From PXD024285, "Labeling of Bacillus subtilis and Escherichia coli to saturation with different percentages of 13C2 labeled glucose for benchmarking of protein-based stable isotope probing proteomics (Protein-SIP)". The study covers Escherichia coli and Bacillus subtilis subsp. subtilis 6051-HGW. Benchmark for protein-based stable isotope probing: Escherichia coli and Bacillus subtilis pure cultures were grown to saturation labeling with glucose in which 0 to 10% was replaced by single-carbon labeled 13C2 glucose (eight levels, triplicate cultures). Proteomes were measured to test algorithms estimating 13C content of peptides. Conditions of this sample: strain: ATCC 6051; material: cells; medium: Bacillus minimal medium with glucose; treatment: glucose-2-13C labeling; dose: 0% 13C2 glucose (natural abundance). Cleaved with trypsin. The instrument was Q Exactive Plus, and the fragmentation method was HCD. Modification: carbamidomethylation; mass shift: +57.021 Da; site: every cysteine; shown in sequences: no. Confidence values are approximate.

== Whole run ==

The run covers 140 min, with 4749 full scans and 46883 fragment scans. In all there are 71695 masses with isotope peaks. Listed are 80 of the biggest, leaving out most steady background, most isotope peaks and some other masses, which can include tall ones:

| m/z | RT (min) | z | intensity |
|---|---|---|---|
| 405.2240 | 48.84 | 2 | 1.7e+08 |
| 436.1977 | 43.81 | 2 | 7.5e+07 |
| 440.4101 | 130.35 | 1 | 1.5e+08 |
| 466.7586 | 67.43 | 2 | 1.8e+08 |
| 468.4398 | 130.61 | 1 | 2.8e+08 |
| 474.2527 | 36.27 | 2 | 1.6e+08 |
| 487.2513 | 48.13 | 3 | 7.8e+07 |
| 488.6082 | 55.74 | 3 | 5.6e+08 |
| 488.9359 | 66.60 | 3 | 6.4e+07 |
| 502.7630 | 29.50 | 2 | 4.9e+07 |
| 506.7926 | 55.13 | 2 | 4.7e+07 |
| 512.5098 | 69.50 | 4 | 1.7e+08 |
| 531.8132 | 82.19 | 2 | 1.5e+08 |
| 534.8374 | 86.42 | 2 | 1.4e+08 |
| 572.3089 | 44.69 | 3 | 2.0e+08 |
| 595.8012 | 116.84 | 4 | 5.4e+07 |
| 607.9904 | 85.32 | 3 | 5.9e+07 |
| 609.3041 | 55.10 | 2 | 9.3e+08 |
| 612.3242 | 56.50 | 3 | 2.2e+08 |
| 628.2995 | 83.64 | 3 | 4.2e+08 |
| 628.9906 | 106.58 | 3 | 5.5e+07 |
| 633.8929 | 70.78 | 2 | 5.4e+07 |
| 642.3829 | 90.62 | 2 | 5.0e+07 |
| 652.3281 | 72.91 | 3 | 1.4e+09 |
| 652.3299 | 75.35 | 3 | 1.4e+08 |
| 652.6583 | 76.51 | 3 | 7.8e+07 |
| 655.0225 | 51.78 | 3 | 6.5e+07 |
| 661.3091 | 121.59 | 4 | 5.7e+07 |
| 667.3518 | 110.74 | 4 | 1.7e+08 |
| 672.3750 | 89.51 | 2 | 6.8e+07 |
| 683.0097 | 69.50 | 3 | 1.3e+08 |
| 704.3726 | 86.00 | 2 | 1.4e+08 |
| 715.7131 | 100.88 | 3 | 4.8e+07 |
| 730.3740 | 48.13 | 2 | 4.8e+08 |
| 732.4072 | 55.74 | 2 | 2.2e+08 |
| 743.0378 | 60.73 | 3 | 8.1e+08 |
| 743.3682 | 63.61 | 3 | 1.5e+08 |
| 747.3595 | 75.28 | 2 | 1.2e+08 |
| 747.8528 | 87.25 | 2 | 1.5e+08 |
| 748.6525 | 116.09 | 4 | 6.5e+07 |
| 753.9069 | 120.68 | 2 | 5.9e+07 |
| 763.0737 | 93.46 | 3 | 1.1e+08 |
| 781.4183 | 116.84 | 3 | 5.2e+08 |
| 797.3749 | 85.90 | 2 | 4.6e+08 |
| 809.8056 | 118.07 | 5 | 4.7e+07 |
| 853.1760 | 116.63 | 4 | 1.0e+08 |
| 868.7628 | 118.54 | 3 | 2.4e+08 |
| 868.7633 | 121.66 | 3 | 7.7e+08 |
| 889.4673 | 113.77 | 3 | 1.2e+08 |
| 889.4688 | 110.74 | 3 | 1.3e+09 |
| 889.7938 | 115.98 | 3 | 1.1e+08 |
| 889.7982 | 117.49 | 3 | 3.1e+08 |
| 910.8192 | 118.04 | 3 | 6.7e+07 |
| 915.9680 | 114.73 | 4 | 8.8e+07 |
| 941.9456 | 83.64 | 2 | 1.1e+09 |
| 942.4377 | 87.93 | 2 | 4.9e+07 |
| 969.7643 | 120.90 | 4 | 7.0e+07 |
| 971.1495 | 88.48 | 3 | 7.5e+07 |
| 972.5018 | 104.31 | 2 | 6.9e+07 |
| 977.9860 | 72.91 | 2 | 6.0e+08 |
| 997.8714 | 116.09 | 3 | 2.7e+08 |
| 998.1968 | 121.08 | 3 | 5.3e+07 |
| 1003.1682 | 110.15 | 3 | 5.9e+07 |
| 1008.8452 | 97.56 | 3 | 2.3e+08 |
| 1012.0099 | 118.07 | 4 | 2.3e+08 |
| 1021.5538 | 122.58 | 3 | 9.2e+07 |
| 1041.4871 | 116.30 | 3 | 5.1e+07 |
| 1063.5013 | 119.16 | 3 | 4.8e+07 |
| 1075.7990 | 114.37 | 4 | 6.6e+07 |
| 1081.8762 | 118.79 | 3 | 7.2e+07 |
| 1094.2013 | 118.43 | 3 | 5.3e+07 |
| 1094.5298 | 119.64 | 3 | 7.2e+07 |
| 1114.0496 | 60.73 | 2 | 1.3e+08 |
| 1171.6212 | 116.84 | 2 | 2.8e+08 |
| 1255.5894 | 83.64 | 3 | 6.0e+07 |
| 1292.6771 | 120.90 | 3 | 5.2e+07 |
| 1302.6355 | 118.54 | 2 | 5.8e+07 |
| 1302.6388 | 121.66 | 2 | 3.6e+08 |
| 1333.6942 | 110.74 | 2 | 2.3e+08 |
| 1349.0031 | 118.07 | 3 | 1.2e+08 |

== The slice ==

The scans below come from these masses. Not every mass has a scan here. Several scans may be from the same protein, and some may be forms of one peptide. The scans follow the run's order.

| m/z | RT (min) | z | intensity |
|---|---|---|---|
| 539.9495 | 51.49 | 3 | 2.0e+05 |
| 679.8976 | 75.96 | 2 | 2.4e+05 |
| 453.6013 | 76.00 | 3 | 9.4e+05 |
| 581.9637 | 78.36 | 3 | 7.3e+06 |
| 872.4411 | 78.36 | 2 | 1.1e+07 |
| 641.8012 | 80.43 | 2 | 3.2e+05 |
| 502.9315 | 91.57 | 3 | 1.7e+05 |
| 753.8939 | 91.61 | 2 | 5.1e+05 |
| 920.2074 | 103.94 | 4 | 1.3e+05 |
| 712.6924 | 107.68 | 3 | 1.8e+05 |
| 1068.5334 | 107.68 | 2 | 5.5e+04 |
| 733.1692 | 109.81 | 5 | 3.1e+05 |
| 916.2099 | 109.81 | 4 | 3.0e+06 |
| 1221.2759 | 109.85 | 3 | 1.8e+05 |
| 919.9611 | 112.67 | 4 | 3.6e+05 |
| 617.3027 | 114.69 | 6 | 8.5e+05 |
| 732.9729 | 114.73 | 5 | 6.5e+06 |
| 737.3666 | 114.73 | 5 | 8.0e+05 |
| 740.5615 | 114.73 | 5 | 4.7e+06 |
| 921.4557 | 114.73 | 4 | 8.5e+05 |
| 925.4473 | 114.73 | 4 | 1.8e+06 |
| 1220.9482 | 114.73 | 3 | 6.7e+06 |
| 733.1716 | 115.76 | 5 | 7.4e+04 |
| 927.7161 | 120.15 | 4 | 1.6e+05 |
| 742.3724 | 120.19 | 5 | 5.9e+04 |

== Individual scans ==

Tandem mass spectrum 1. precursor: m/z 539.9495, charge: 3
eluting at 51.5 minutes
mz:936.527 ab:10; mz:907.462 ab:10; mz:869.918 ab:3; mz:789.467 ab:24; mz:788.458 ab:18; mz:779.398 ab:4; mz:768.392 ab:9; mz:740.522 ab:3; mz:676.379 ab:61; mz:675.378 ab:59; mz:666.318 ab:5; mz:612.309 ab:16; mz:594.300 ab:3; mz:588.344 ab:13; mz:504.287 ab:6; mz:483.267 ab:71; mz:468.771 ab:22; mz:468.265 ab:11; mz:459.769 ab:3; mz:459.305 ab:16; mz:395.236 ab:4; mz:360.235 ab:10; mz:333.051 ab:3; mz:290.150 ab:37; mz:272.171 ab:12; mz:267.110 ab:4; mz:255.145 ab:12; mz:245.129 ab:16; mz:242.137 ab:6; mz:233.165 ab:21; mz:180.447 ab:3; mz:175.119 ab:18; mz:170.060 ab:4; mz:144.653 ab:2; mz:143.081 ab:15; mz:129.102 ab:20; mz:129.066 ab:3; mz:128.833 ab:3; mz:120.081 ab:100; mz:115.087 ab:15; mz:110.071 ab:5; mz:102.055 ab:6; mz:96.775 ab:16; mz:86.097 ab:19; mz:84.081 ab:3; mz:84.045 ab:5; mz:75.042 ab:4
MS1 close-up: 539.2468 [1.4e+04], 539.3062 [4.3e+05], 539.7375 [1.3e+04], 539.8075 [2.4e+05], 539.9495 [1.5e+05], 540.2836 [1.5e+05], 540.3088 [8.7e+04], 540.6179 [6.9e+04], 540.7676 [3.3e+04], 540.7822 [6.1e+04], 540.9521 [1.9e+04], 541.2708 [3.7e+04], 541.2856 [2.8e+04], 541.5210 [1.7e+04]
Best hit: AGATVHELAGVEPNPR - 99%
What each peak is:
E-H2O immonium 84.045
L/I immonium 86.097
E immonium 102.055
H immonium 110.071
b2 129.066
y1 175.119
y4²⁺ 242.137
y2-NH3 255.145
y2 272.171
y4 483.267
y5-H2O 594.300
y5 612.309
b7 666.318
y7 768.392
b8 779.398
b10 907.462
Apparently also in the isolation window: AAFLSEVGKR [z=2] - b2 143.081, b3 290.150, y3 360.235, y4 459.305, y5 588.344, y6 675.378, y7 788.458

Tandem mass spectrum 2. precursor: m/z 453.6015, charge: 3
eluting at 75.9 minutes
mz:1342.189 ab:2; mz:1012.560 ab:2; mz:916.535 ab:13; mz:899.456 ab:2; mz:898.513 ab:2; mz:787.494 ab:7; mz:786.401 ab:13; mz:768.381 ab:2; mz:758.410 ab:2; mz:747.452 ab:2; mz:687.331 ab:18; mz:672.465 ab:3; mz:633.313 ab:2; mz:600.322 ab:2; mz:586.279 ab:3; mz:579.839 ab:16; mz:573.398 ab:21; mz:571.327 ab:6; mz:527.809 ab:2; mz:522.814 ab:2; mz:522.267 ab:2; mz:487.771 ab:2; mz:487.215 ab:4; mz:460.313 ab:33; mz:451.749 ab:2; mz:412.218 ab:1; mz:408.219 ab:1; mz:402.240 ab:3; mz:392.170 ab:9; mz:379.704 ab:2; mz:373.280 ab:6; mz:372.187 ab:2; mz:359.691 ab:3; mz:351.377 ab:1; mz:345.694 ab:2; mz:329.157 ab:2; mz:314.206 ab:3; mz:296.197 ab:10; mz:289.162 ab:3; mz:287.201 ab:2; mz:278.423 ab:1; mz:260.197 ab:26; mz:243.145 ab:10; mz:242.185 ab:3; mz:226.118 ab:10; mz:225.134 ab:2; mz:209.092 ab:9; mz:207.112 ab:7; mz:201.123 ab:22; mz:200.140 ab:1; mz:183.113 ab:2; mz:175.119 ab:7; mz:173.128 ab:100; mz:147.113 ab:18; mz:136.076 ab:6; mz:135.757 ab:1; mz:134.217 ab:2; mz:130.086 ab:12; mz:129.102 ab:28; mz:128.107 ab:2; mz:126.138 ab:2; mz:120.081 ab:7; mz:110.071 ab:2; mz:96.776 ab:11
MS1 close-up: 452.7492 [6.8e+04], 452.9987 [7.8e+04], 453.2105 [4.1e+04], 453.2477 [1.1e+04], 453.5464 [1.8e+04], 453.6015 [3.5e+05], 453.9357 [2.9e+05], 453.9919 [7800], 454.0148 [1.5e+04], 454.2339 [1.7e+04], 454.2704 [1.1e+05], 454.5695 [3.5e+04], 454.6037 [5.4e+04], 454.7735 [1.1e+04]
Best hit: SLNKEDVLSILK - 99%
What each peak is:
y1-H2O 129.102
y1-NH3 130.086
y1 147.113
a2 173.128
b2-H2O 183.113
b2 201.123
y2-H2O 242.185
int. NK 243.145
y2 260.197
y5²⁺ 287.201
int. LSI-H2O 296.197
int. LSI 314.206
int. NKE 372.187
y3 373.280
y4 460.313
int. NKED 487.215
y9²⁺ 522.814
y10-NH3²⁺ 571.327
y5 573.398
y10²⁺ 579.839
y6 672.465
b6 687.331
b7-H2O 768.381
b7 786.401
y7 787.494
y8 916.535

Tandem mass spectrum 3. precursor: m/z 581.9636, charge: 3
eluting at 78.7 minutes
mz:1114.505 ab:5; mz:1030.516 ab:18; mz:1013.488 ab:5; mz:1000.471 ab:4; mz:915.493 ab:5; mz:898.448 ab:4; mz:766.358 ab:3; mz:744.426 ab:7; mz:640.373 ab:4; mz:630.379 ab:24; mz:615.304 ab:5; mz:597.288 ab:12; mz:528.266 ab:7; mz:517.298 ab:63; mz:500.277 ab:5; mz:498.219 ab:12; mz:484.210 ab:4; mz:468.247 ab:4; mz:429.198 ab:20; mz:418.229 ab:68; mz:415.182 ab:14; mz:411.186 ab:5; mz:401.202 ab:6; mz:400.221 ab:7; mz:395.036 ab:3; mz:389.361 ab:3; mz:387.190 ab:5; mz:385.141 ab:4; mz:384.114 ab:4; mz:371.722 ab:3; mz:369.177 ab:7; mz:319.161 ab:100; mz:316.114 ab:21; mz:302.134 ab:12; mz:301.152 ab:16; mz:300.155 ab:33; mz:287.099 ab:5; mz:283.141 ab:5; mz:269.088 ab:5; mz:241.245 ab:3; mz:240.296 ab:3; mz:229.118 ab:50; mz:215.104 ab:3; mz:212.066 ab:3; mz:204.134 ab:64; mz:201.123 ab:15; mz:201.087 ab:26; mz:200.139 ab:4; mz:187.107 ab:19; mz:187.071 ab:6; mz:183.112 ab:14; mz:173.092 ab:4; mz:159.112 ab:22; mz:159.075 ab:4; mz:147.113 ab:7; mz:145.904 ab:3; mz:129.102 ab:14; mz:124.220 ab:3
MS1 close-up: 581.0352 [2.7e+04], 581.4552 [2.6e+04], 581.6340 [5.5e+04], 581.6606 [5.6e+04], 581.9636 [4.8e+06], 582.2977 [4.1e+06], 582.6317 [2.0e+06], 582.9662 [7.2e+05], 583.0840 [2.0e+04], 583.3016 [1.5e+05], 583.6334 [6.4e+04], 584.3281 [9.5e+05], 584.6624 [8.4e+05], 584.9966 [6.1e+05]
Best hit: LDAEVSVDGNNLVVN[+0.9840]GK - 99%
What each peak is:
y1-H2O 129.102
y1 147.113
int. DA-CO 159.075
int. AE-CO 173.092
int. DA 187.071
y2-NH3 187.107
int. AE 201.087
a2 201.123
y2 204.134
int. VD 215.104
b2 229.118
int. DGN 287.099
b3 300.155
y3-H2O 301.152
y3-NH3 302.134
int. DAE 316.114
y3 319.161
int. AEVS 387.190
y4-H2O 400.221
y4-NH3 401.202
b4-H2O 411.186
int. DAEV 415.182
y4 418.229
b4 429.198
y5-NH3 500.277
y5 517.298
b5 528.266
b6-H2O 597.288
b6 615.304
y6 630.379
y7 744.426
y9 915.493
y10-NH3 1013.488
y10 1030.516
b11 1114.505

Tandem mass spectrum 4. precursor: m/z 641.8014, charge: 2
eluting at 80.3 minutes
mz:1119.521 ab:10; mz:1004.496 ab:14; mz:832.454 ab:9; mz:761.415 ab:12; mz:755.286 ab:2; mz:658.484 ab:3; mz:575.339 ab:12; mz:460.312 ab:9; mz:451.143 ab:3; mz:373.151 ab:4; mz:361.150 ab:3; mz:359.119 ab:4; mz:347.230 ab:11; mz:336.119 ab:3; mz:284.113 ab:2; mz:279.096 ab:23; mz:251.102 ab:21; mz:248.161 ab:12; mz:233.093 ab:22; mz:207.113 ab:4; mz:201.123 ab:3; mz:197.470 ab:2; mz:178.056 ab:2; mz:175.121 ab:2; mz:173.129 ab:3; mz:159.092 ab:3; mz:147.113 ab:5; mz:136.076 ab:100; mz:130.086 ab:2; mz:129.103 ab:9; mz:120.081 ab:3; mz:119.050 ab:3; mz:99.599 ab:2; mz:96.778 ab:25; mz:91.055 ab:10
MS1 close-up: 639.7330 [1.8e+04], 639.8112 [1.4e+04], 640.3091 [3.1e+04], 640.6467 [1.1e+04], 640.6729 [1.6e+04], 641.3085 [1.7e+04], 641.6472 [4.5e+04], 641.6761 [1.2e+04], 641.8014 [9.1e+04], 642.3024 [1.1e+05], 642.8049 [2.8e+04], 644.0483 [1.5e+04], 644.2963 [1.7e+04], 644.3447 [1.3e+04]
Best hit: YDGDAWDIVTK - 99%
What each peak is:
y1-H2O 129.103
y1-NH3 130.086
Y immonium 136.076
y1 147.113
W immonium 159.092
int. VT-CO 173.129
int. VT 201.123
y2 248.161
a2 251.102
b2 279.096
b3 336.119
y3 347.230
int. DGDA 359.119
int. DAW 373.151
b4 451.143
y4 460.312
y5 575.339
y6 761.415
y7 832.454
y9 1004.496
y10 1119.521

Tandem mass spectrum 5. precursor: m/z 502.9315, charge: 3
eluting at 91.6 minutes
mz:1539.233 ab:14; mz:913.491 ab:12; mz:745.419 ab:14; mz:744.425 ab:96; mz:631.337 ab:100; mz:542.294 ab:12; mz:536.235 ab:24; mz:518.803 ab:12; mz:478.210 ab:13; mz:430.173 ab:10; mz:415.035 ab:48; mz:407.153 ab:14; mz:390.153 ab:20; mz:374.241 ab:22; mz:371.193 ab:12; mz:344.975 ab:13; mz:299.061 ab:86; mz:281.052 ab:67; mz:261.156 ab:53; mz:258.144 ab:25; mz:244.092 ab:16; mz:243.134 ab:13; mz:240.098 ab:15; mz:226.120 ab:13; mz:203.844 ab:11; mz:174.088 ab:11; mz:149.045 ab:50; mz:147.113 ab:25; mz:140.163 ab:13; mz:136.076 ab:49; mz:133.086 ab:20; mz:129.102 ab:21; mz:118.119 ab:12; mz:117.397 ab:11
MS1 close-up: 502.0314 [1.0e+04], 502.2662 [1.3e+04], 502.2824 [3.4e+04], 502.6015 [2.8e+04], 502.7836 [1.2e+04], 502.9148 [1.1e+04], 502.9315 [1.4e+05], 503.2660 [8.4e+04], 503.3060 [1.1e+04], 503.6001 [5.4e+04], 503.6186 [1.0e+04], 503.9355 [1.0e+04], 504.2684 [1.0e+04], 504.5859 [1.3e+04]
Best hit: SGLYDQVIEQLNK - 99%
What each peak is:
y1-H2O 129.102
Y immonium 136.076
y1 147.113
int. IE 243.134
int. DQ 244.092
b3 258.144
y2 261.156
int. IEQ 371.193
y3 374.241
int. YDQ 407.153
b5 536.235
y5 631.337
y6 744.425

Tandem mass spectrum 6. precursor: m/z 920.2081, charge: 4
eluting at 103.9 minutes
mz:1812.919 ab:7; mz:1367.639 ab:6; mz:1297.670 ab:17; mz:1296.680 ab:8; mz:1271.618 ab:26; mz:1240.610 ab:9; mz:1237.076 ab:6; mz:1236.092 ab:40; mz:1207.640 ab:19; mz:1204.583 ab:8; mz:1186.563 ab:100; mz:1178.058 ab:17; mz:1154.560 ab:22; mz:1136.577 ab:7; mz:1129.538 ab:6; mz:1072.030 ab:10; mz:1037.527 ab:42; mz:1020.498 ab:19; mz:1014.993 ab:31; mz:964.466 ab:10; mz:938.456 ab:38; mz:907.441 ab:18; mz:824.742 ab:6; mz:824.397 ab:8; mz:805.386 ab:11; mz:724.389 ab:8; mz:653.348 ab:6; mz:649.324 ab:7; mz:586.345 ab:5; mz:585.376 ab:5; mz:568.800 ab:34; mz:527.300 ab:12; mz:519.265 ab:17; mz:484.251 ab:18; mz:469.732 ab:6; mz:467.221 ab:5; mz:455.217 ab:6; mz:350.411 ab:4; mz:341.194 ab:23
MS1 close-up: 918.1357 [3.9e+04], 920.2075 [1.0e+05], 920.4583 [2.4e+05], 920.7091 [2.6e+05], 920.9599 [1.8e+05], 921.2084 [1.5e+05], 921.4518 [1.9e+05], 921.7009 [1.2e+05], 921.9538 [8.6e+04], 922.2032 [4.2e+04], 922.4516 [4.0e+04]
Best hit: AALNNPEVEVVAVN[+0.9840]DLTDANM[+15.9949]LAHLLQYDSVHGK - 30%; else AALNNPEVEVVAVNDLTDAN[+0.9840]M[+15.9949]LAHLLQYDSVHGK - 25%; else AALNNPEVEVVAVNDLTDANM[+15.9949]LAHLLQ[+0.9840]YDSVHGK - 10%; else anything else - 35%
What each peak is (best match):
y3 341.194
int. PEVE 455.217
y8²⁺ 467.221
b5 484.251
y5 527.300
int. PEVEVV 653.348
y7 805.386
y22³⁺ 824.397
b9 938.456
y17²⁺ 964.466
y18²⁺ 1014.993
b10-NH3 1020.498
b10 1037.527
b11 1136.577
y21-CH4SO²⁺ 1154.560
y21-NH3²⁺ 1178.058
y21²⁺ 1186.563
b12 1207.640
y22²⁺ 1236.092
y23²⁺ 1271.618
y11 1296.680
y16 1812.919

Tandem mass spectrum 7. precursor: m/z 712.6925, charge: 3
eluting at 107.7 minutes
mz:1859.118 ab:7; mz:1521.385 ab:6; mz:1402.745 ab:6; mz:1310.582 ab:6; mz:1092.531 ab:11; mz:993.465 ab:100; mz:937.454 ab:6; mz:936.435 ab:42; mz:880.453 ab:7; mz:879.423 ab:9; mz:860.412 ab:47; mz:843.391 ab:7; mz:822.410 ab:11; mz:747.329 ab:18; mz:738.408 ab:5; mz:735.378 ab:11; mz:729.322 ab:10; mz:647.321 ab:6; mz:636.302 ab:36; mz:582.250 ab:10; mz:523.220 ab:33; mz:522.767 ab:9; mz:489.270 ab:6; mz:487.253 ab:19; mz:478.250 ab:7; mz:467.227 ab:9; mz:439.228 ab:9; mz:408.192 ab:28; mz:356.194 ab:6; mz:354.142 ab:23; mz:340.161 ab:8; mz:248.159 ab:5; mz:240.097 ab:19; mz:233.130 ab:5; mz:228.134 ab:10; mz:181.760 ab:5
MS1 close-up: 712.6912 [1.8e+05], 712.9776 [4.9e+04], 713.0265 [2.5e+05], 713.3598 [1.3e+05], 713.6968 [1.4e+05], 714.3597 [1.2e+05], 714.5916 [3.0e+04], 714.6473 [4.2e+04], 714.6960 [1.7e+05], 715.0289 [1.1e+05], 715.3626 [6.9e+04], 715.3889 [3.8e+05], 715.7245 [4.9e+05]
Best hit: EQNIDFLLAVGGGSVIDCTK - 99%
What each peak is:
int. NI 228.134
b2-H2O 240.097
y2 248.159
b3-H2O 354.142
int. QNI 356.194
y3 408.192
b4-H2O 467.227
int. IDFL 489.270
y4 523.220
b5-H2O 582.250
y5 636.302
b6-H2O 729.322
y6 735.378
b6 747.329
y7 822.410
b7-NH3 843.391
b7 860.412
y8 879.423
y9 936.435
y10 993.465
y11 1092.531

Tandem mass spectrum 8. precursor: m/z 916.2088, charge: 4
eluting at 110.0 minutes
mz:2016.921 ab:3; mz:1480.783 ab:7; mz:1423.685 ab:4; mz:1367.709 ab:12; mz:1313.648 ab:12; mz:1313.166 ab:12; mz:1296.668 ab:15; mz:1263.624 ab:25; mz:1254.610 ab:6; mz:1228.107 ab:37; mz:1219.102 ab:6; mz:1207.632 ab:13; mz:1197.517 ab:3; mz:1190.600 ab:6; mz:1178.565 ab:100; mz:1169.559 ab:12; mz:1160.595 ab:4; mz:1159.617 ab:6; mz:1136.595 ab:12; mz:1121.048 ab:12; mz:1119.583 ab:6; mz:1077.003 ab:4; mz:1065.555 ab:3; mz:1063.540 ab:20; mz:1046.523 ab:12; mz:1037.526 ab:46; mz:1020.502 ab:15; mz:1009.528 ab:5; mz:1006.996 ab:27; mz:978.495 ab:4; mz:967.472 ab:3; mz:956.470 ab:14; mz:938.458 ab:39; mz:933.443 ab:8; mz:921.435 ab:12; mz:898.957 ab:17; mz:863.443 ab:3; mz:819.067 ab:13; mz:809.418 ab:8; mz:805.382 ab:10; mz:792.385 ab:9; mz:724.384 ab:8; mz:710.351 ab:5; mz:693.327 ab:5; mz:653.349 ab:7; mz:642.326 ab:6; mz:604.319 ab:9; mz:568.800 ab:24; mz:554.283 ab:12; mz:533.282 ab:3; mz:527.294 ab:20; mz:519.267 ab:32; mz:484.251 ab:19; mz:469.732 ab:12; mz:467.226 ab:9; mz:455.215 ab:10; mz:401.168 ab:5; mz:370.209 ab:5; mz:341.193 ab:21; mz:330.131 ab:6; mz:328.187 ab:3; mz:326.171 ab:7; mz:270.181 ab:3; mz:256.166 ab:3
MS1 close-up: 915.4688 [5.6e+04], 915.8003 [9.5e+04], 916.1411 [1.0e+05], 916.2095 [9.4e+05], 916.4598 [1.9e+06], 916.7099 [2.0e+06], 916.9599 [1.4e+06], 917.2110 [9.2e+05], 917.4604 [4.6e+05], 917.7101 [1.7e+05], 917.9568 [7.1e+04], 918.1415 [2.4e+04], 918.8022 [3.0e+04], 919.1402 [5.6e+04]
Best hit: AALNNPEVEVVAVN[+0.9840]DLTDANMLAHLLQYDSVHGK - 99%
What each peak is:
b3 256.166
int. VVA 270.181
int. PEV 326.171
int. VEV 328.187
int. VN[+0.9840]D 330.131
y3 341.193
b4 370.209
int. AVN[+0.9840]D 401.168
int. PEVE 455.215
y8²⁺ 467.226
b5 484.251
y5 527.294
int. PEVEV 554.283
y6 642.326
int. PEVEVV 653.349
b7-NH3 693.327
b7 710.351
b8-NH3 792.385
y7 805.382
b8 809.418
y22³⁺ 819.067
y15²⁺ 863.443
y16²⁺ 898.957
b9-NH3 921.435
y8 933.443
b9 938.458
y17²⁺ 956.470
y18²⁺ 1006.996
a10 1009.528
b10-NH3 1020.502
b10 1037.526
y9 1046.523
y19²⁺ 1063.540
b11-NH3 1119.583
y20²⁺ 1121.048
b11 1136.595
y10 1159.617
y21-H2O²⁺ 1169.559
y21²⁺ 1178.565
b12-NH3 1190.600
b12 1207.632
y22-H2O²⁺ 1219.102
y22²⁺ 1228.107
y23-H2O²⁺ 1254.610
y23²⁺ 1263.624
y11 1296.668
y24²⁺ 1313.166
y12 1367.709
y13 1480.783

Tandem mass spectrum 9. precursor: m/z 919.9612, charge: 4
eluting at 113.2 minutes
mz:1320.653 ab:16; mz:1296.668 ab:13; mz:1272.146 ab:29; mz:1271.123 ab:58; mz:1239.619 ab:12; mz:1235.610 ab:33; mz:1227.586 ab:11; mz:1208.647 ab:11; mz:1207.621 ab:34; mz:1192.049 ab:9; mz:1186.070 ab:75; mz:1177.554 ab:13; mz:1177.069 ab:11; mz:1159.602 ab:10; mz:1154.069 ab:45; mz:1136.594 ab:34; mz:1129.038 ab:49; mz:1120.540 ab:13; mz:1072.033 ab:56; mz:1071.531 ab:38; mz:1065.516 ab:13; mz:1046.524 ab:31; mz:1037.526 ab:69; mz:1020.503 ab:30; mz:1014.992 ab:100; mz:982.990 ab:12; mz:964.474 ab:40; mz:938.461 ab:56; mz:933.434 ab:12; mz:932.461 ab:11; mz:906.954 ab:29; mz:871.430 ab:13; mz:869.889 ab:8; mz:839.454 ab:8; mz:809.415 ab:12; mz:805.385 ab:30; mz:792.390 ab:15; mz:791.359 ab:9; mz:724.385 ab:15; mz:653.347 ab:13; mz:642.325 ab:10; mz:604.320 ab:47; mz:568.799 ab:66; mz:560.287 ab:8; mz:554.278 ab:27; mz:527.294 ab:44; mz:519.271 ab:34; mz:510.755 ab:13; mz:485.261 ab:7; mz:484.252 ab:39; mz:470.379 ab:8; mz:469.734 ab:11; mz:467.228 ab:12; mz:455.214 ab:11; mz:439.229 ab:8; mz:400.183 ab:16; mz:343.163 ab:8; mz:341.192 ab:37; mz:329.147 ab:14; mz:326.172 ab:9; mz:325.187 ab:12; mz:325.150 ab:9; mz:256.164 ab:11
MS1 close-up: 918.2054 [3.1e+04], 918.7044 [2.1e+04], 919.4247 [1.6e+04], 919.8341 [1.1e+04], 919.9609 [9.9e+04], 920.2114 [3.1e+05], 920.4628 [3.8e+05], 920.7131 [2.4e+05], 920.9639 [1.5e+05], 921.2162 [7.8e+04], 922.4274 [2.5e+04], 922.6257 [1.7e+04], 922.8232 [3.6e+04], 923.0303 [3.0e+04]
Against scan 8, this peptide measures about 15.01 Da heavier. Shared peaks include scan 8's y5, y6, y7, y8, y8²⁺, y9, y10 and y11. Shifted by that mass, divided by the ion's charge: that scan's y21²⁺ to 1186.070, y22²⁺ to 1235.610, y23²⁺ to 1271.123, y24²⁺ to 1320.653.
Best hit: AALNNPEVEVVAVNDLTDANM[+15.9949]LAHLLQYDSVHGK - 99%
What each peak is:
b3 256.164
int. PEV 326.172
int. VND 329.147
y3 341.192
int. NDL 343.163
int. AVND 400.183
int. LNNP 439.229
int. PEVE 455.214
y8²⁺ 467.228
b5 484.252
y5 527.294
int. PEVEV 554.278
y6 642.325
int. PEVEVV 653.347
b8-NH3 792.390
y7 805.385
b8 809.415
y15²⁺ 871.430
y16²⁺ 906.954
y8 933.434
b9 938.461
y17²⁺ 964.474
y18-CH4SO²⁺ 982.990
y18²⁺ 1014.992
b10-NH3 1020.503
b10 1037.526
y9 1046.524
y19²⁺ 1071.531
y19²⁺ M+1 1072.033
y20-NH3²⁺ 1120.540
y20²⁺ 1129.038
b11 1136.594
y21-CH4SO²⁺ 1154.069
y10 1159.602
y21-H2O²⁺ 1177.069
y21-NH3²⁺ 1177.554
y21²⁺ 1186.070
b12 1207.621
y22²⁺ 1235.610
y23²⁺ 1271.123
y11 1296.668
y24²⁺ 1320.653

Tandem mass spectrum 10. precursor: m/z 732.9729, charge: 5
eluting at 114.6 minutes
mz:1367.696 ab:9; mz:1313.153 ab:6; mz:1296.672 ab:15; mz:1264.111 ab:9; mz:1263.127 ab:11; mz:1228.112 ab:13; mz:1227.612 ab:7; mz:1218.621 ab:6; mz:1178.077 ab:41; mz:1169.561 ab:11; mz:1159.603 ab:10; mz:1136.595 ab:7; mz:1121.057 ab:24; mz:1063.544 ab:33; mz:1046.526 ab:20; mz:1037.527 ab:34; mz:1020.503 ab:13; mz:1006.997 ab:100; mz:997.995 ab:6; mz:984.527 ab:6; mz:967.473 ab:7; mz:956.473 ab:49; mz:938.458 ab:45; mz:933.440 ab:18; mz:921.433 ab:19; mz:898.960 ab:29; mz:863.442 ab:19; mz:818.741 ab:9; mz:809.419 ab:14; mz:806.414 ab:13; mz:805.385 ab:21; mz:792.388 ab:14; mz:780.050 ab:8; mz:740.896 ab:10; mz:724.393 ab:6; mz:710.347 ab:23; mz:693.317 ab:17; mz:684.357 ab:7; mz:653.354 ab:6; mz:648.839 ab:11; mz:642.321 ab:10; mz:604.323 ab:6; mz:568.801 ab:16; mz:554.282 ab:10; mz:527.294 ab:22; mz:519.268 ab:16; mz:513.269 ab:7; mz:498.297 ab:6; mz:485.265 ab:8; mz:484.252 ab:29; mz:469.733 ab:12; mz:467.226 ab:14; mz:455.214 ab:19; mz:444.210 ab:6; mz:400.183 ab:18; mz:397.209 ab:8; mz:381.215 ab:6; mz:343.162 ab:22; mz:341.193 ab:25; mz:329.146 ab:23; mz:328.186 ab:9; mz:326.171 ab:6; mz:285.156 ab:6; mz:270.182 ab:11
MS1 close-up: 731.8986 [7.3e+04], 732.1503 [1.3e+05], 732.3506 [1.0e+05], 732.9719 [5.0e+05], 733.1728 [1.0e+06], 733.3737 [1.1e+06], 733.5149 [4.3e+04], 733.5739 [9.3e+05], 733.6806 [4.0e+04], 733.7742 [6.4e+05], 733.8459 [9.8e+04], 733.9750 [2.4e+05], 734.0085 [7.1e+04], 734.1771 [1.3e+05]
Compared with scan 8, this peptide measures about 0.98 Da lighter. Recurring here: scan 8's y11, y12, y15²⁺, y16²⁺, y17²⁺, y18²⁺, y19²⁺ and y20²⁺. Shifted by that mass, divided by the ion's charge: scan 8's y21²⁺ to 1178.077, y22²⁺ to 1227.612, y22³⁺ to 818.741, y23²⁺ to 1263.127.
Best hit: AALNNPEVEVVAVNDLTDANMLAHLLQYDSVHGK - 99%
What each peak is:
int. VVA 270.182
int. AVN 285.156
int. PEV 326.171
int. VEV 328.186
int. VND 329.146
y3 341.193
int. NDL 343.162
int. AVND 400.183
int. NDLT 444.210
int. PEVE 455.214
y8²⁺ 467.226
b5 484.252
y5 527.294
int. PEVEV 554.282
y6 642.321
y11²⁺ 648.839
int. PEVEVV 653.354
y12²⁺ 684.357
b7-NH3 693.317
b7 710.347
y13²⁺ 740.896
b8-NH3 792.388
y7 805.385
y14²⁺ 806.414
b8 809.419
y22³⁺ 818.741
y15²⁺ 863.442
y16²⁺ 898.960
b9-NH3 921.433
y8 933.440
b9 938.458
y17²⁺ 956.473
y18-H2O²⁺ 997.995
y18²⁺ 1006.997
b10-NH3 1020.503
b10 1037.527
y9 1046.526
y19²⁺ 1063.544
y20²⁺ 1121.057
b11 1136.595
y10 1159.603
y21-NH3²⁺ 1169.561
y21²⁺ 1178.077
y22²⁺ 1227.612
y22²⁺ M+1 1228.112
y23²⁺ 1263.127
y11 1296.672
y12 1367.696

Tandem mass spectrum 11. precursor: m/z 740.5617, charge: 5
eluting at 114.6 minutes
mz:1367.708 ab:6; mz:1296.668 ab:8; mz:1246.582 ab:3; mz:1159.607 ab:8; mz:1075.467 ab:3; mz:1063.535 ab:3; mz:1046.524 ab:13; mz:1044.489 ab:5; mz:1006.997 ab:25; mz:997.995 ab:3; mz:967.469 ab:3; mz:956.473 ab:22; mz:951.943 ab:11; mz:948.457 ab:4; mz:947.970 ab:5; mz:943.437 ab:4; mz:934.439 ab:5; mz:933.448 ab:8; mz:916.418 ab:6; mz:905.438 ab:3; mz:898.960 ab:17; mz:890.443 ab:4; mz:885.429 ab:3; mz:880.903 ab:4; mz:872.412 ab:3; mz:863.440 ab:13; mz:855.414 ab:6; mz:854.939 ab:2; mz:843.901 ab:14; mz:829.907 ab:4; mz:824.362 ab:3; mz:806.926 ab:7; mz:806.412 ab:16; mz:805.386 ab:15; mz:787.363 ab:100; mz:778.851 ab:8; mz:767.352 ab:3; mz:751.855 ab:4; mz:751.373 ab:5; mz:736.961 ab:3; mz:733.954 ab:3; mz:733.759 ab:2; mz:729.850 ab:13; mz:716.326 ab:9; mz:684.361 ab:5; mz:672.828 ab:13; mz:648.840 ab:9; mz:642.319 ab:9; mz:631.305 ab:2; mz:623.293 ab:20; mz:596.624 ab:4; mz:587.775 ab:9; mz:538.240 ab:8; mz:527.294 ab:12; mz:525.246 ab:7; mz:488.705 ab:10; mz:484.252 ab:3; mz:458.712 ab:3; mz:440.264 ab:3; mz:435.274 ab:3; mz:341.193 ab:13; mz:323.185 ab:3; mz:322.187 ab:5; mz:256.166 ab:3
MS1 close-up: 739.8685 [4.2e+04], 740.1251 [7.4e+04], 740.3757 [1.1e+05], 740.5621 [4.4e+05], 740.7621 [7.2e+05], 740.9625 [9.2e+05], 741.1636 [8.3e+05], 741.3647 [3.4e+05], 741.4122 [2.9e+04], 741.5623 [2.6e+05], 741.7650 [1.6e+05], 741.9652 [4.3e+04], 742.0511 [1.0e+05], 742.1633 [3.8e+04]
Compared with scan 10, the neutral mass is about 37.94 Da heavier. Shared peaks include that scan's y12, y12²⁺, y14²⁺, y15²⁺, y16²⁺, y17²⁺, y18²⁺ and y19²⁺. Shifted by that mass: that scan's b10 to 1075.467.
Best hit: AALNNPEVEVVAVNDLTDANMLAHLLQYDSVHGK with a calcium ion in place of two protons (+37.947 Da) (unlocalised) - 90%
What each peak is:
b3 256.166
int. LAH 322.187
y3-H2O 323.185
y3 341.193
int. LAHL 435.274
y4 440.264
y8-NH3²⁺ 458.712
b5 484.252
y5 527.294
y6 642.319
y11²⁺ 648.840
y12²⁺ 684.361
precursor-H2O⁵⁺ 736.961
y7-H2O 787.363
y7 805.386
y14²⁺ 806.412
y15-NH3²⁺ 854.939
y15²⁺ 863.440
y16-NH3²⁺ 890.443
y16²⁺ 898.960
y8-NH3 916.418
y8 933.448
y17-NH3²⁺ 947.970
y17²⁺ 956.473
y18-H2O²⁺ 997.995
y18²⁺ 1006.997
y9 1046.524
y19²⁺ 1063.535
b10 1075.467
y10 1159.607
y11 1296.668
y12 1367.708

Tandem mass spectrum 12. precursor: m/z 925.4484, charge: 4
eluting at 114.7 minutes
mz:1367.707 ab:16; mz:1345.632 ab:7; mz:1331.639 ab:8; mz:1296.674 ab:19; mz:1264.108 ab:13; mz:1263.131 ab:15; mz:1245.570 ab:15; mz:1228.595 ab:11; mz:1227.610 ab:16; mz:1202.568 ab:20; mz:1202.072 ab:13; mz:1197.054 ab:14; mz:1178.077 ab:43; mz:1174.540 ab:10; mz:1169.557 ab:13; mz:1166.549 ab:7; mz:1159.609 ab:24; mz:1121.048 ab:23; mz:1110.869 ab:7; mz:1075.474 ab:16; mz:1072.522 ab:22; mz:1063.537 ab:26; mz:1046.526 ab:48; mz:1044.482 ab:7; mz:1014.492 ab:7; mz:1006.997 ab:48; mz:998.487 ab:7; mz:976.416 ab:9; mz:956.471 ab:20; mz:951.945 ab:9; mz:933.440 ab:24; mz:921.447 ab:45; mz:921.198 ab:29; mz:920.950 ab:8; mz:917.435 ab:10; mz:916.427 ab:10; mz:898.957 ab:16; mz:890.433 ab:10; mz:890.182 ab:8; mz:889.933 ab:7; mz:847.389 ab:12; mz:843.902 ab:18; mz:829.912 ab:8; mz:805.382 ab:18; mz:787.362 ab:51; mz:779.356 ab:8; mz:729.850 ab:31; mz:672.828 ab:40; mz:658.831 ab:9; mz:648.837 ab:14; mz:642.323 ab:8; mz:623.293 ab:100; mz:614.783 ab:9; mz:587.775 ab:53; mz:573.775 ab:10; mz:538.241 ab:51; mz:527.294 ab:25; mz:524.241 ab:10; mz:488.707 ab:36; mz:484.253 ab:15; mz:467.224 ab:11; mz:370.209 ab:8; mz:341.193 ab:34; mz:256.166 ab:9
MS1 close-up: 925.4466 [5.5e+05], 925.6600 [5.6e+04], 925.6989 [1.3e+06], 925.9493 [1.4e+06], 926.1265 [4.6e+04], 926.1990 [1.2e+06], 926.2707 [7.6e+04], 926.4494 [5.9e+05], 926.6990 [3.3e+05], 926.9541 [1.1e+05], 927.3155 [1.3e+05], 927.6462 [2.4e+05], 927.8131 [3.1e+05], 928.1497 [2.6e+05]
Same neutral mass as scan 11, at another charge and at about the same time. A modification may sit on another residue here, which would move the fragments between the two sites. Recurring here: that scan's y10, y11, y11²⁺, y12, y16²⁺, y17²⁺, y18²⁺ and y19²⁺.
Best hit: AALNNPEVEVVAVNDLTDANMLAHLLQYDSVHGK + a calcium ion in place of two protons (+37.947 Da) (site open) - 90%
What each peak is:
b3 256.166
y3 341.193
b4 370.209
y8²⁺ 467.224
b5 484.253
y5 527.294
y6 642.323
y11²⁺ 648.837
y7-H2O 787.362
y7 805.382
y32⁴⁺ 889.933
y32⁴⁺ M+1 890.182
y32⁴⁺ M+2 890.433
y16²⁺ 898.957
y8-NH3 916.427
y8-NH3 M+1 917.435
precursor-H2O⁴⁺ 920.950
precursor-NH3⁴⁺ 921.198
precursor-NH3⁴⁺ M+1 921.447
y8 933.440
y17²⁺ 956.471
b9 976.416
y18-NH3²⁺ 998.487
y18²⁺ 1006.997
y9 1046.526
y19²⁺ 1063.537
y29³⁺ 1072.522
b10 1075.474
y20²⁺ 1121.048
y10 1159.609
y21-NH3²⁺ 1169.557
b11 1174.540
y21²⁺ 1178.077
y22²⁺ 1227.610
b12 1245.570
y23²⁺ 1263.131
y11 1296.674
y12 1367.707

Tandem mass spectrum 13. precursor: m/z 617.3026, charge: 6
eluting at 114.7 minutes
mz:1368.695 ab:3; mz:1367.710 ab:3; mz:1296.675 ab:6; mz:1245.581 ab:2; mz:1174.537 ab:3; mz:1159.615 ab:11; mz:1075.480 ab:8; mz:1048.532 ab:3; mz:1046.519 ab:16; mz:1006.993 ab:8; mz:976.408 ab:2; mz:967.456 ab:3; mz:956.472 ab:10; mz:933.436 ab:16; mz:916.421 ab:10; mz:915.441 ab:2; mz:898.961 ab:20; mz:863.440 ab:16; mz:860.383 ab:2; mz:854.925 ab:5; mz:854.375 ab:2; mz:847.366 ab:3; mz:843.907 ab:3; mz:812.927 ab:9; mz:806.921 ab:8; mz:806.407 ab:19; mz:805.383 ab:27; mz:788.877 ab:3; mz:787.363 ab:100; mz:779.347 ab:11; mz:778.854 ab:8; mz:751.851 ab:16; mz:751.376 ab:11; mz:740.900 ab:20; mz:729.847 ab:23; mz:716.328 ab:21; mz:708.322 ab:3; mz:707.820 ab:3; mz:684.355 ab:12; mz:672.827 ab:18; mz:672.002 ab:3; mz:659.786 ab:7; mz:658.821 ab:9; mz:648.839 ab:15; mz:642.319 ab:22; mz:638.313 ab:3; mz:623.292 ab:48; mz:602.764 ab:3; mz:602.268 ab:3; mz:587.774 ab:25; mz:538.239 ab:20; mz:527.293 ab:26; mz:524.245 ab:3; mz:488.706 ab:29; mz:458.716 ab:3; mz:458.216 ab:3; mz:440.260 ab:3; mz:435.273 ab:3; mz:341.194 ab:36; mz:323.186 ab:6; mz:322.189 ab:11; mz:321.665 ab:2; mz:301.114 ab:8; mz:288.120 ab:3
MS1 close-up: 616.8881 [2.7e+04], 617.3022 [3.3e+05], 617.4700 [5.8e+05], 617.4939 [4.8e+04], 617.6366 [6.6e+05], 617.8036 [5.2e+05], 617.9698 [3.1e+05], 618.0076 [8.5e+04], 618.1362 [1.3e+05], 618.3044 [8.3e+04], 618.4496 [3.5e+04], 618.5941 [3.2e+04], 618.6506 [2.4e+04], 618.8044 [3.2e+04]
Same neutral mass as scan 11, in a different charge state and at about the same time. Recurring here: scan 11's y11²⁺, y12, y12²⁺, y14²⁺, y15²⁺, y16²⁺, y17²⁺ and y18²⁺.
Best hit: AALNNPEVEVVAVNDLTDANMLAHLLQYDSVHGK + a calcium ion in place of two protons (+37.947 Da) (site open) - 90%
What each peak is:
int. TDA 288.120
int. DAN 301.114
y6²⁺ 321.665
int. LAH 322.189
y3 341.194
int. LAHL 435.273
y4 440.260
y8-H2O²⁺ 458.216
y8-NH3²⁺ 458.716
y5 527.293
y6 642.319
y11²⁺ 648.839
y12²⁺ 684.355
y13²⁺ 740.900
y7-H2O 787.363
y7 805.383
y14²⁺ 806.407
b8 847.366
y15-NH3²⁺ 854.925
y15²⁺ 863.440
y16²⁺ 898.961
y8-H2O 915.441
y8-NH3 916.421
y8 933.436
y17²⁺ 956.472
b9 976.408
y18²⁺ 1006.993
y9 1046.519
b10 1075.480
y10 1159.615
b11 1174.537
b12 1245.581
y11 1296.675
y12 1367.710

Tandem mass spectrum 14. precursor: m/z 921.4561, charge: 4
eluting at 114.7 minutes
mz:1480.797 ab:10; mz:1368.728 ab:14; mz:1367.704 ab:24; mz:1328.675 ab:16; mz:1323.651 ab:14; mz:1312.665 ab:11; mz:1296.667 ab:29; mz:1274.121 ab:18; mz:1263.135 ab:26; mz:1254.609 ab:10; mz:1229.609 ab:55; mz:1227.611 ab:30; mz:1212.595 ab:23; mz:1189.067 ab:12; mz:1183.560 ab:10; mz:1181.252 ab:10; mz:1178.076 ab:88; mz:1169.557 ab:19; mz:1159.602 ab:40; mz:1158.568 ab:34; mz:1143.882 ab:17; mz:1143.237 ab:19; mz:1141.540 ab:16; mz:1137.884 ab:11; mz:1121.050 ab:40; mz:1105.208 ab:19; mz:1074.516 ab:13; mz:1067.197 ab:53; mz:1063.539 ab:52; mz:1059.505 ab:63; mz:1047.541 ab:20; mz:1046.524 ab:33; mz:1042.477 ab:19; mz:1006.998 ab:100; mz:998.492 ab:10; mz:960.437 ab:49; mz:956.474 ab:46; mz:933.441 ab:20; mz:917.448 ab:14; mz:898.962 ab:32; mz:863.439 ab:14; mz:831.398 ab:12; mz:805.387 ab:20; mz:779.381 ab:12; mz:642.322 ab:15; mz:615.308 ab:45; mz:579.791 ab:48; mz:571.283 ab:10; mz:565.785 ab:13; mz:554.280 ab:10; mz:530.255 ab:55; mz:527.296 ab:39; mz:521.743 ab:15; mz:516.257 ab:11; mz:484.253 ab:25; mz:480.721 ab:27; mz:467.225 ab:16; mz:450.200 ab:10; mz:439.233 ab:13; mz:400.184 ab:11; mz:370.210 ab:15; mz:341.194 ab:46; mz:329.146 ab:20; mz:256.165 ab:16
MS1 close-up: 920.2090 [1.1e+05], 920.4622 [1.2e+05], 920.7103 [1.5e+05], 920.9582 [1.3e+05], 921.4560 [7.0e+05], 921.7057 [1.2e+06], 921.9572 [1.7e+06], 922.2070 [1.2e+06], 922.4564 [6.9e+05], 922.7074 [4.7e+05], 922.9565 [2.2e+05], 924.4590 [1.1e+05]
Against scan 10, this peptide measures about 21.97 Da heavier. Recurring here: scan 10's y16²⁺, y17²⁺, y18²⁺, y19²⁺, y20²⁺, y21²⁺, y22²⁺ and y23²⁺. Shifted by that mass: that scan's b9 to 960.437, b10 to 1059.505, b11 to 1158.568.
Best hit: AALNNPEVEVVAVNDLTDANMLAHLLQYDSVHGK and a sodium ion in place of a proton (+21.982 Da), position not fixed by the fragments - 90%
What each peak is:
b3 256.165
int. VND 329.146
y3 341.194
b4 370.210
int. AVND 400.184
int. LNNP 439.233
y8²⁺ 467.225
b5 484.253
y5 527.296
y6 642.322
y7 805.387
y15²⁺ 863.439
y16²⁺ 898.962
y8 933.441
y17²⁺ 956.474
b9 960.437
y18-NH3²⁺ 998.492
y18²⁺ 1006.998
b10-NH3 1042.477
y9 1046.524
b10 1059.505
y19²⁺ 1063.539
y29³⁺ 1067.197
y30³⁺ 1105.208
y20²⁺ 1121.050
b11-NH3 1141.540
y31³⁺ 1143.237
b11 1158.568
y10 1159.602
y21-NH3²⁺ 1169.557
y21²⁺ 1178.076
b12-NH3 1212.595
y22²⁺ 1227.611
b12 1229.609
y23-NH3²⁺ 1254.609
y23²⁺ 1263.135
y11 1296.667
y24²⁺ 1312.665
b13 1328.675
y12 1367.704
y13 1480.797

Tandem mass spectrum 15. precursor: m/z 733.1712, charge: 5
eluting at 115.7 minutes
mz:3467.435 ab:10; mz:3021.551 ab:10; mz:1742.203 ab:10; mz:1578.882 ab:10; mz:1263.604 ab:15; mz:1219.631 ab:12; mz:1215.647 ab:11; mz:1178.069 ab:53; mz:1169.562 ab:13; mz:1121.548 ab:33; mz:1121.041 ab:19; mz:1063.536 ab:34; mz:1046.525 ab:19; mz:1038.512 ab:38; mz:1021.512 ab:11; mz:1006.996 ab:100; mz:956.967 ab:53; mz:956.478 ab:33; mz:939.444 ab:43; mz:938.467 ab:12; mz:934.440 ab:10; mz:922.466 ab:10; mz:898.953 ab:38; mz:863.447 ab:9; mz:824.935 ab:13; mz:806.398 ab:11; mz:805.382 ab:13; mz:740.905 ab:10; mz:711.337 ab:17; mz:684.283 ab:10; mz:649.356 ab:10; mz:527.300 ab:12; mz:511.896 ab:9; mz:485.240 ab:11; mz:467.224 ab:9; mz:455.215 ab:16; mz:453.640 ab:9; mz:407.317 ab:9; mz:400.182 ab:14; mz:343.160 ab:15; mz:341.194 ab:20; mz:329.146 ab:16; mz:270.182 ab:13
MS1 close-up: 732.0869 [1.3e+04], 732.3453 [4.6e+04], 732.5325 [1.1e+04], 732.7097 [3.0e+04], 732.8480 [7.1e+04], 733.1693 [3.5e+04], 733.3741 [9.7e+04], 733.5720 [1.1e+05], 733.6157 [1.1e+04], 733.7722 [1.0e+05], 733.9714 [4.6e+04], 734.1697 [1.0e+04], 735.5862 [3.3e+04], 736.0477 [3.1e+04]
The same neutral mass as scan 8, in a different charge state, but 6 min later. A modification may sit on another residue here, which would move the fragments between the two sites. Recurring here: scan 8's y8²⁺, y9, y15²⁺, y16²⁺, y17²⁺, y18²⁺, y19²⁺ and y20²⁺.
Best hit: AALNN[+0.9840]PEVEVVAVNDLTDANMLAHLLQYDSVHGK - 50%; else AALN[+0.9840]NPEVEVVAVNDLTDANMLAHLLQYDSVHGK - 45%
What each peak is (best match):
int. VVA 270.182
int. VND 329.146
y3 341.194
int. LNN[+0.9840] 343.160
int. AVND 400.182
int. PEVE 455.215
y8²⁺ 467.224
b5 485.240
y5 527.300
b7 711.337
y13²⁺ 740.905
y7 805.382
y15²⁺ 863.447
y16²⁺ 898.953
b9 939.444
y17²⁺ 956.478
y18²⁺ 1006.996
b10 1038.512
y9 1046.525
y19²⁺ 1063.536
y20²⁺ 1121.041
y20²⁺ M+1 1121.548
y21-NH3²⁺ 1169.562
y21²⁺ 1178.069

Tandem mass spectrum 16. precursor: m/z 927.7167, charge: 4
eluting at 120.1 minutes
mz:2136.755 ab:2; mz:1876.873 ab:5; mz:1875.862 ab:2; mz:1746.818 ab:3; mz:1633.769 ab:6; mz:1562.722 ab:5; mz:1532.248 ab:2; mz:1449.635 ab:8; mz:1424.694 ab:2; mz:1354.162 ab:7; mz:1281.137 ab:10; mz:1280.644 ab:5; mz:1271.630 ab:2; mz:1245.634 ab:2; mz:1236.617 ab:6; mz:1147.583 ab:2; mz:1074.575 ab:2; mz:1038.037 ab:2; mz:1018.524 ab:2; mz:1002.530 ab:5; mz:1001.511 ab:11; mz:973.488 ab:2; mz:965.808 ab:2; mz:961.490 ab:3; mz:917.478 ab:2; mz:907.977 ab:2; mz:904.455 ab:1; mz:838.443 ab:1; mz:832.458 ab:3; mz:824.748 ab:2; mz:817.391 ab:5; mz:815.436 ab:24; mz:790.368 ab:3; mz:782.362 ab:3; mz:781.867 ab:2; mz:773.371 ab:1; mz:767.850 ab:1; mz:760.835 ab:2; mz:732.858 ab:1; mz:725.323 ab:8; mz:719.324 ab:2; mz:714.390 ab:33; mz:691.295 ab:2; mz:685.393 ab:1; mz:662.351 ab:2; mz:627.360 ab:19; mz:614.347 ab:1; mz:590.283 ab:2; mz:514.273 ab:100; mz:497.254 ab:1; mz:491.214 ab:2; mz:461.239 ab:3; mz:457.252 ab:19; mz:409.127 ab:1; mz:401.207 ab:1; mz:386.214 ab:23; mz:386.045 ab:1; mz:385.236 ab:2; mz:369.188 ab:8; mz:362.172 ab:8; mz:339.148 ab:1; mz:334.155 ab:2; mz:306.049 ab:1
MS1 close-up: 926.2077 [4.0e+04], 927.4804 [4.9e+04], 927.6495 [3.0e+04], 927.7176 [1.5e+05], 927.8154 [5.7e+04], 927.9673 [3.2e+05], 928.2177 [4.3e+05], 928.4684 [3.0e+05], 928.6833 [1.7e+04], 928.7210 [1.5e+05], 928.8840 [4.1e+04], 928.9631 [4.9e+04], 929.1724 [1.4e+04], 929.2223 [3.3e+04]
Best hit: VFDVEEAGKTDEEIALEGIDKLSAFWTSLGAPNR - 99%
What each peak is:
int. FW 334.155
b3 362.172
y3-NH3 369.188
y3 386.214
y4 457.252
b4 461.239
int. FDVE 491.214
y5-NH3 497.254
y5 514.273
b5 590.283
y6 627.360
y7 714.390
b6 719.324
b13²⁺ 725.323
b14²⁺ 781.867
b14²⁺ M+1 782.362
b7 790.368
y8 815.436
b15²⁺ 817.391
y17-H2O²⁺ 907.977
y27³⁺ 973.488
y9 1001.511
y19²⁺ 1038.037
b23-NH3²⁺ 1236.617
b24-H2O²⁺ 1271.630
b24²⁺ 1280.644
b24²⁺ M+1 1281.137
b25²⁺ 1354.162
b13 1449.635
b28-H2O²⁺ 1532.248
b14 1562.722
b15 1633.769
b16 1746.818
b17 1875.862
b17 M+1 1876.873

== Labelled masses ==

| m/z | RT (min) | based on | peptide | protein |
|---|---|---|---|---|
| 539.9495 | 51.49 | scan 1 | AGATVHELAGVEPNPR | yugJ |
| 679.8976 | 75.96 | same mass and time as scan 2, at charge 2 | SLNKEDVLSILK | yugJ |
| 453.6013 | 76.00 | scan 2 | SLNKEDVLSILK | yugJ |
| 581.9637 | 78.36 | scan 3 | LDAEVSVDGNNLVVN[+0.9840]GK | gapA |
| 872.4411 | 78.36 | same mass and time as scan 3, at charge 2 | LDAEVSVDGNNLVVN[+0.9840]GK | gapA |
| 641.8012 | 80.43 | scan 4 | YDGDAWDIVTK | yugJ |
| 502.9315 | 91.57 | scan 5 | SGLYDQVIEQLNK | yugJ |
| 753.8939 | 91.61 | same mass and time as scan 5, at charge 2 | SGLYDQVIEQLNK | yugJ |
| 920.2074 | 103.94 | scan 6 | AALNNPEVEVVAVN[+0.9840]DLTDANM[+15.9949]LAHLLQYDSVHGK (only a guess) | gapA, if the peptide is right |
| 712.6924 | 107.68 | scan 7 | EQNIDFLLAVGGGSVIDCTK | yugJ |
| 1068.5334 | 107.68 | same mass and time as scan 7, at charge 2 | EQNIDFLLAVGGGSVIDCTK | yugJ |
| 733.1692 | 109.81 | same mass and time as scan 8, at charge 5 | AALNNPEVEVVAVN[+0.9840]DLTDANMLAHLLQYDSVHGK | gapA |
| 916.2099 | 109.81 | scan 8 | AALNNPEVEVVAVN[+0.9840]DLTDANMLAHLLQYDSVHGK | gapA |
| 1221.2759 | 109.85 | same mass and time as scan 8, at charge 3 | AALNNPEVEVVAVN[+0.9840]DLTDANMLAHLLQYDSVHGK | gapA |
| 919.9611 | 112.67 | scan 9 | AALNNPEVEVVAVNDLTDANM[+15.9949]LAHLLQYDSVHGK | gapA |
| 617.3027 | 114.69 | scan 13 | AALNNPEVEVVAVNDLTDANMLAHLLQYDSVHGK with a calcium ion in place of two protons (+37.947 Da) (unlocalised) | gapA |
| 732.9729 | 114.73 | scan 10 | AALNNPEVEVVAVNDLTDANMLAHLLQYDSVHGK | gapA |
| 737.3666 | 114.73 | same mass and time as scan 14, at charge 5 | AALNNPEVEVVAVNDLTDANMLAHLLQYDSVHGK, carrying a sodium ion in place of a proton (+21.982 Da) at an undetermined site | gapA |
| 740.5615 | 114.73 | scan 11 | AALNNPEVEVVAVNDLTDANMLAHLLQYDSVHGK, carrying a calcium ion in place of two protons (+37.947 Da) at an undetermined site | gapA |
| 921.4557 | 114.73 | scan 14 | AALNNPEVEVVAVNDLTDANMLAHLLQYDSVHGK with a sodium ion in place of a proton (+21.982 Da); the site is not settled | gapA |
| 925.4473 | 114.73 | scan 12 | AALNNPEVEVVAVNDLTDANMLAHLLQYDSVHGK, carrying a calcium ion in place of two protons (+37.947 Da) at an undetermined site | gapA |
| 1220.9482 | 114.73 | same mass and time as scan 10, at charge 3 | AALNNPEVEVVAVNDLTDANMLAHLLQYDSVHGK | gapA |
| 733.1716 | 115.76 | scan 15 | AALNN[+0.9840]PEVEVVAVNDLTDANMLAHLLQYDSVHGK (site uncertain) | gapA |
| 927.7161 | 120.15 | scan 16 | VFDVEEAGKTDEEIALEGIDKLSAFWTSLGAPNR | yugJ |
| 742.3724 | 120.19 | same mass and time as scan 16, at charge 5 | VFDVEEAGKTDEEIALEGIDKLSAFWTSLGAPNR | yugJ |

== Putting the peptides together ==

- Scans 1, 2, 4, 5, 7 and 16: 6 peptides of Probable NADH-dependent butanol dehydrogenase 1 (yugJ, O05239). These scans cover residues 45-73, 86-105, 113-123, 311-344 and 373-384 of its 387 residues.
- Scans 3, 8, 9, 10, 11, 12, 13, 14 and 15: 2 peptides of Glyceraldehyde-3-phosphate dehydrogenase 1 (gapA, P09124). These scans cover residues 20-70 of its 335 residues. Scan 6 may belong here too.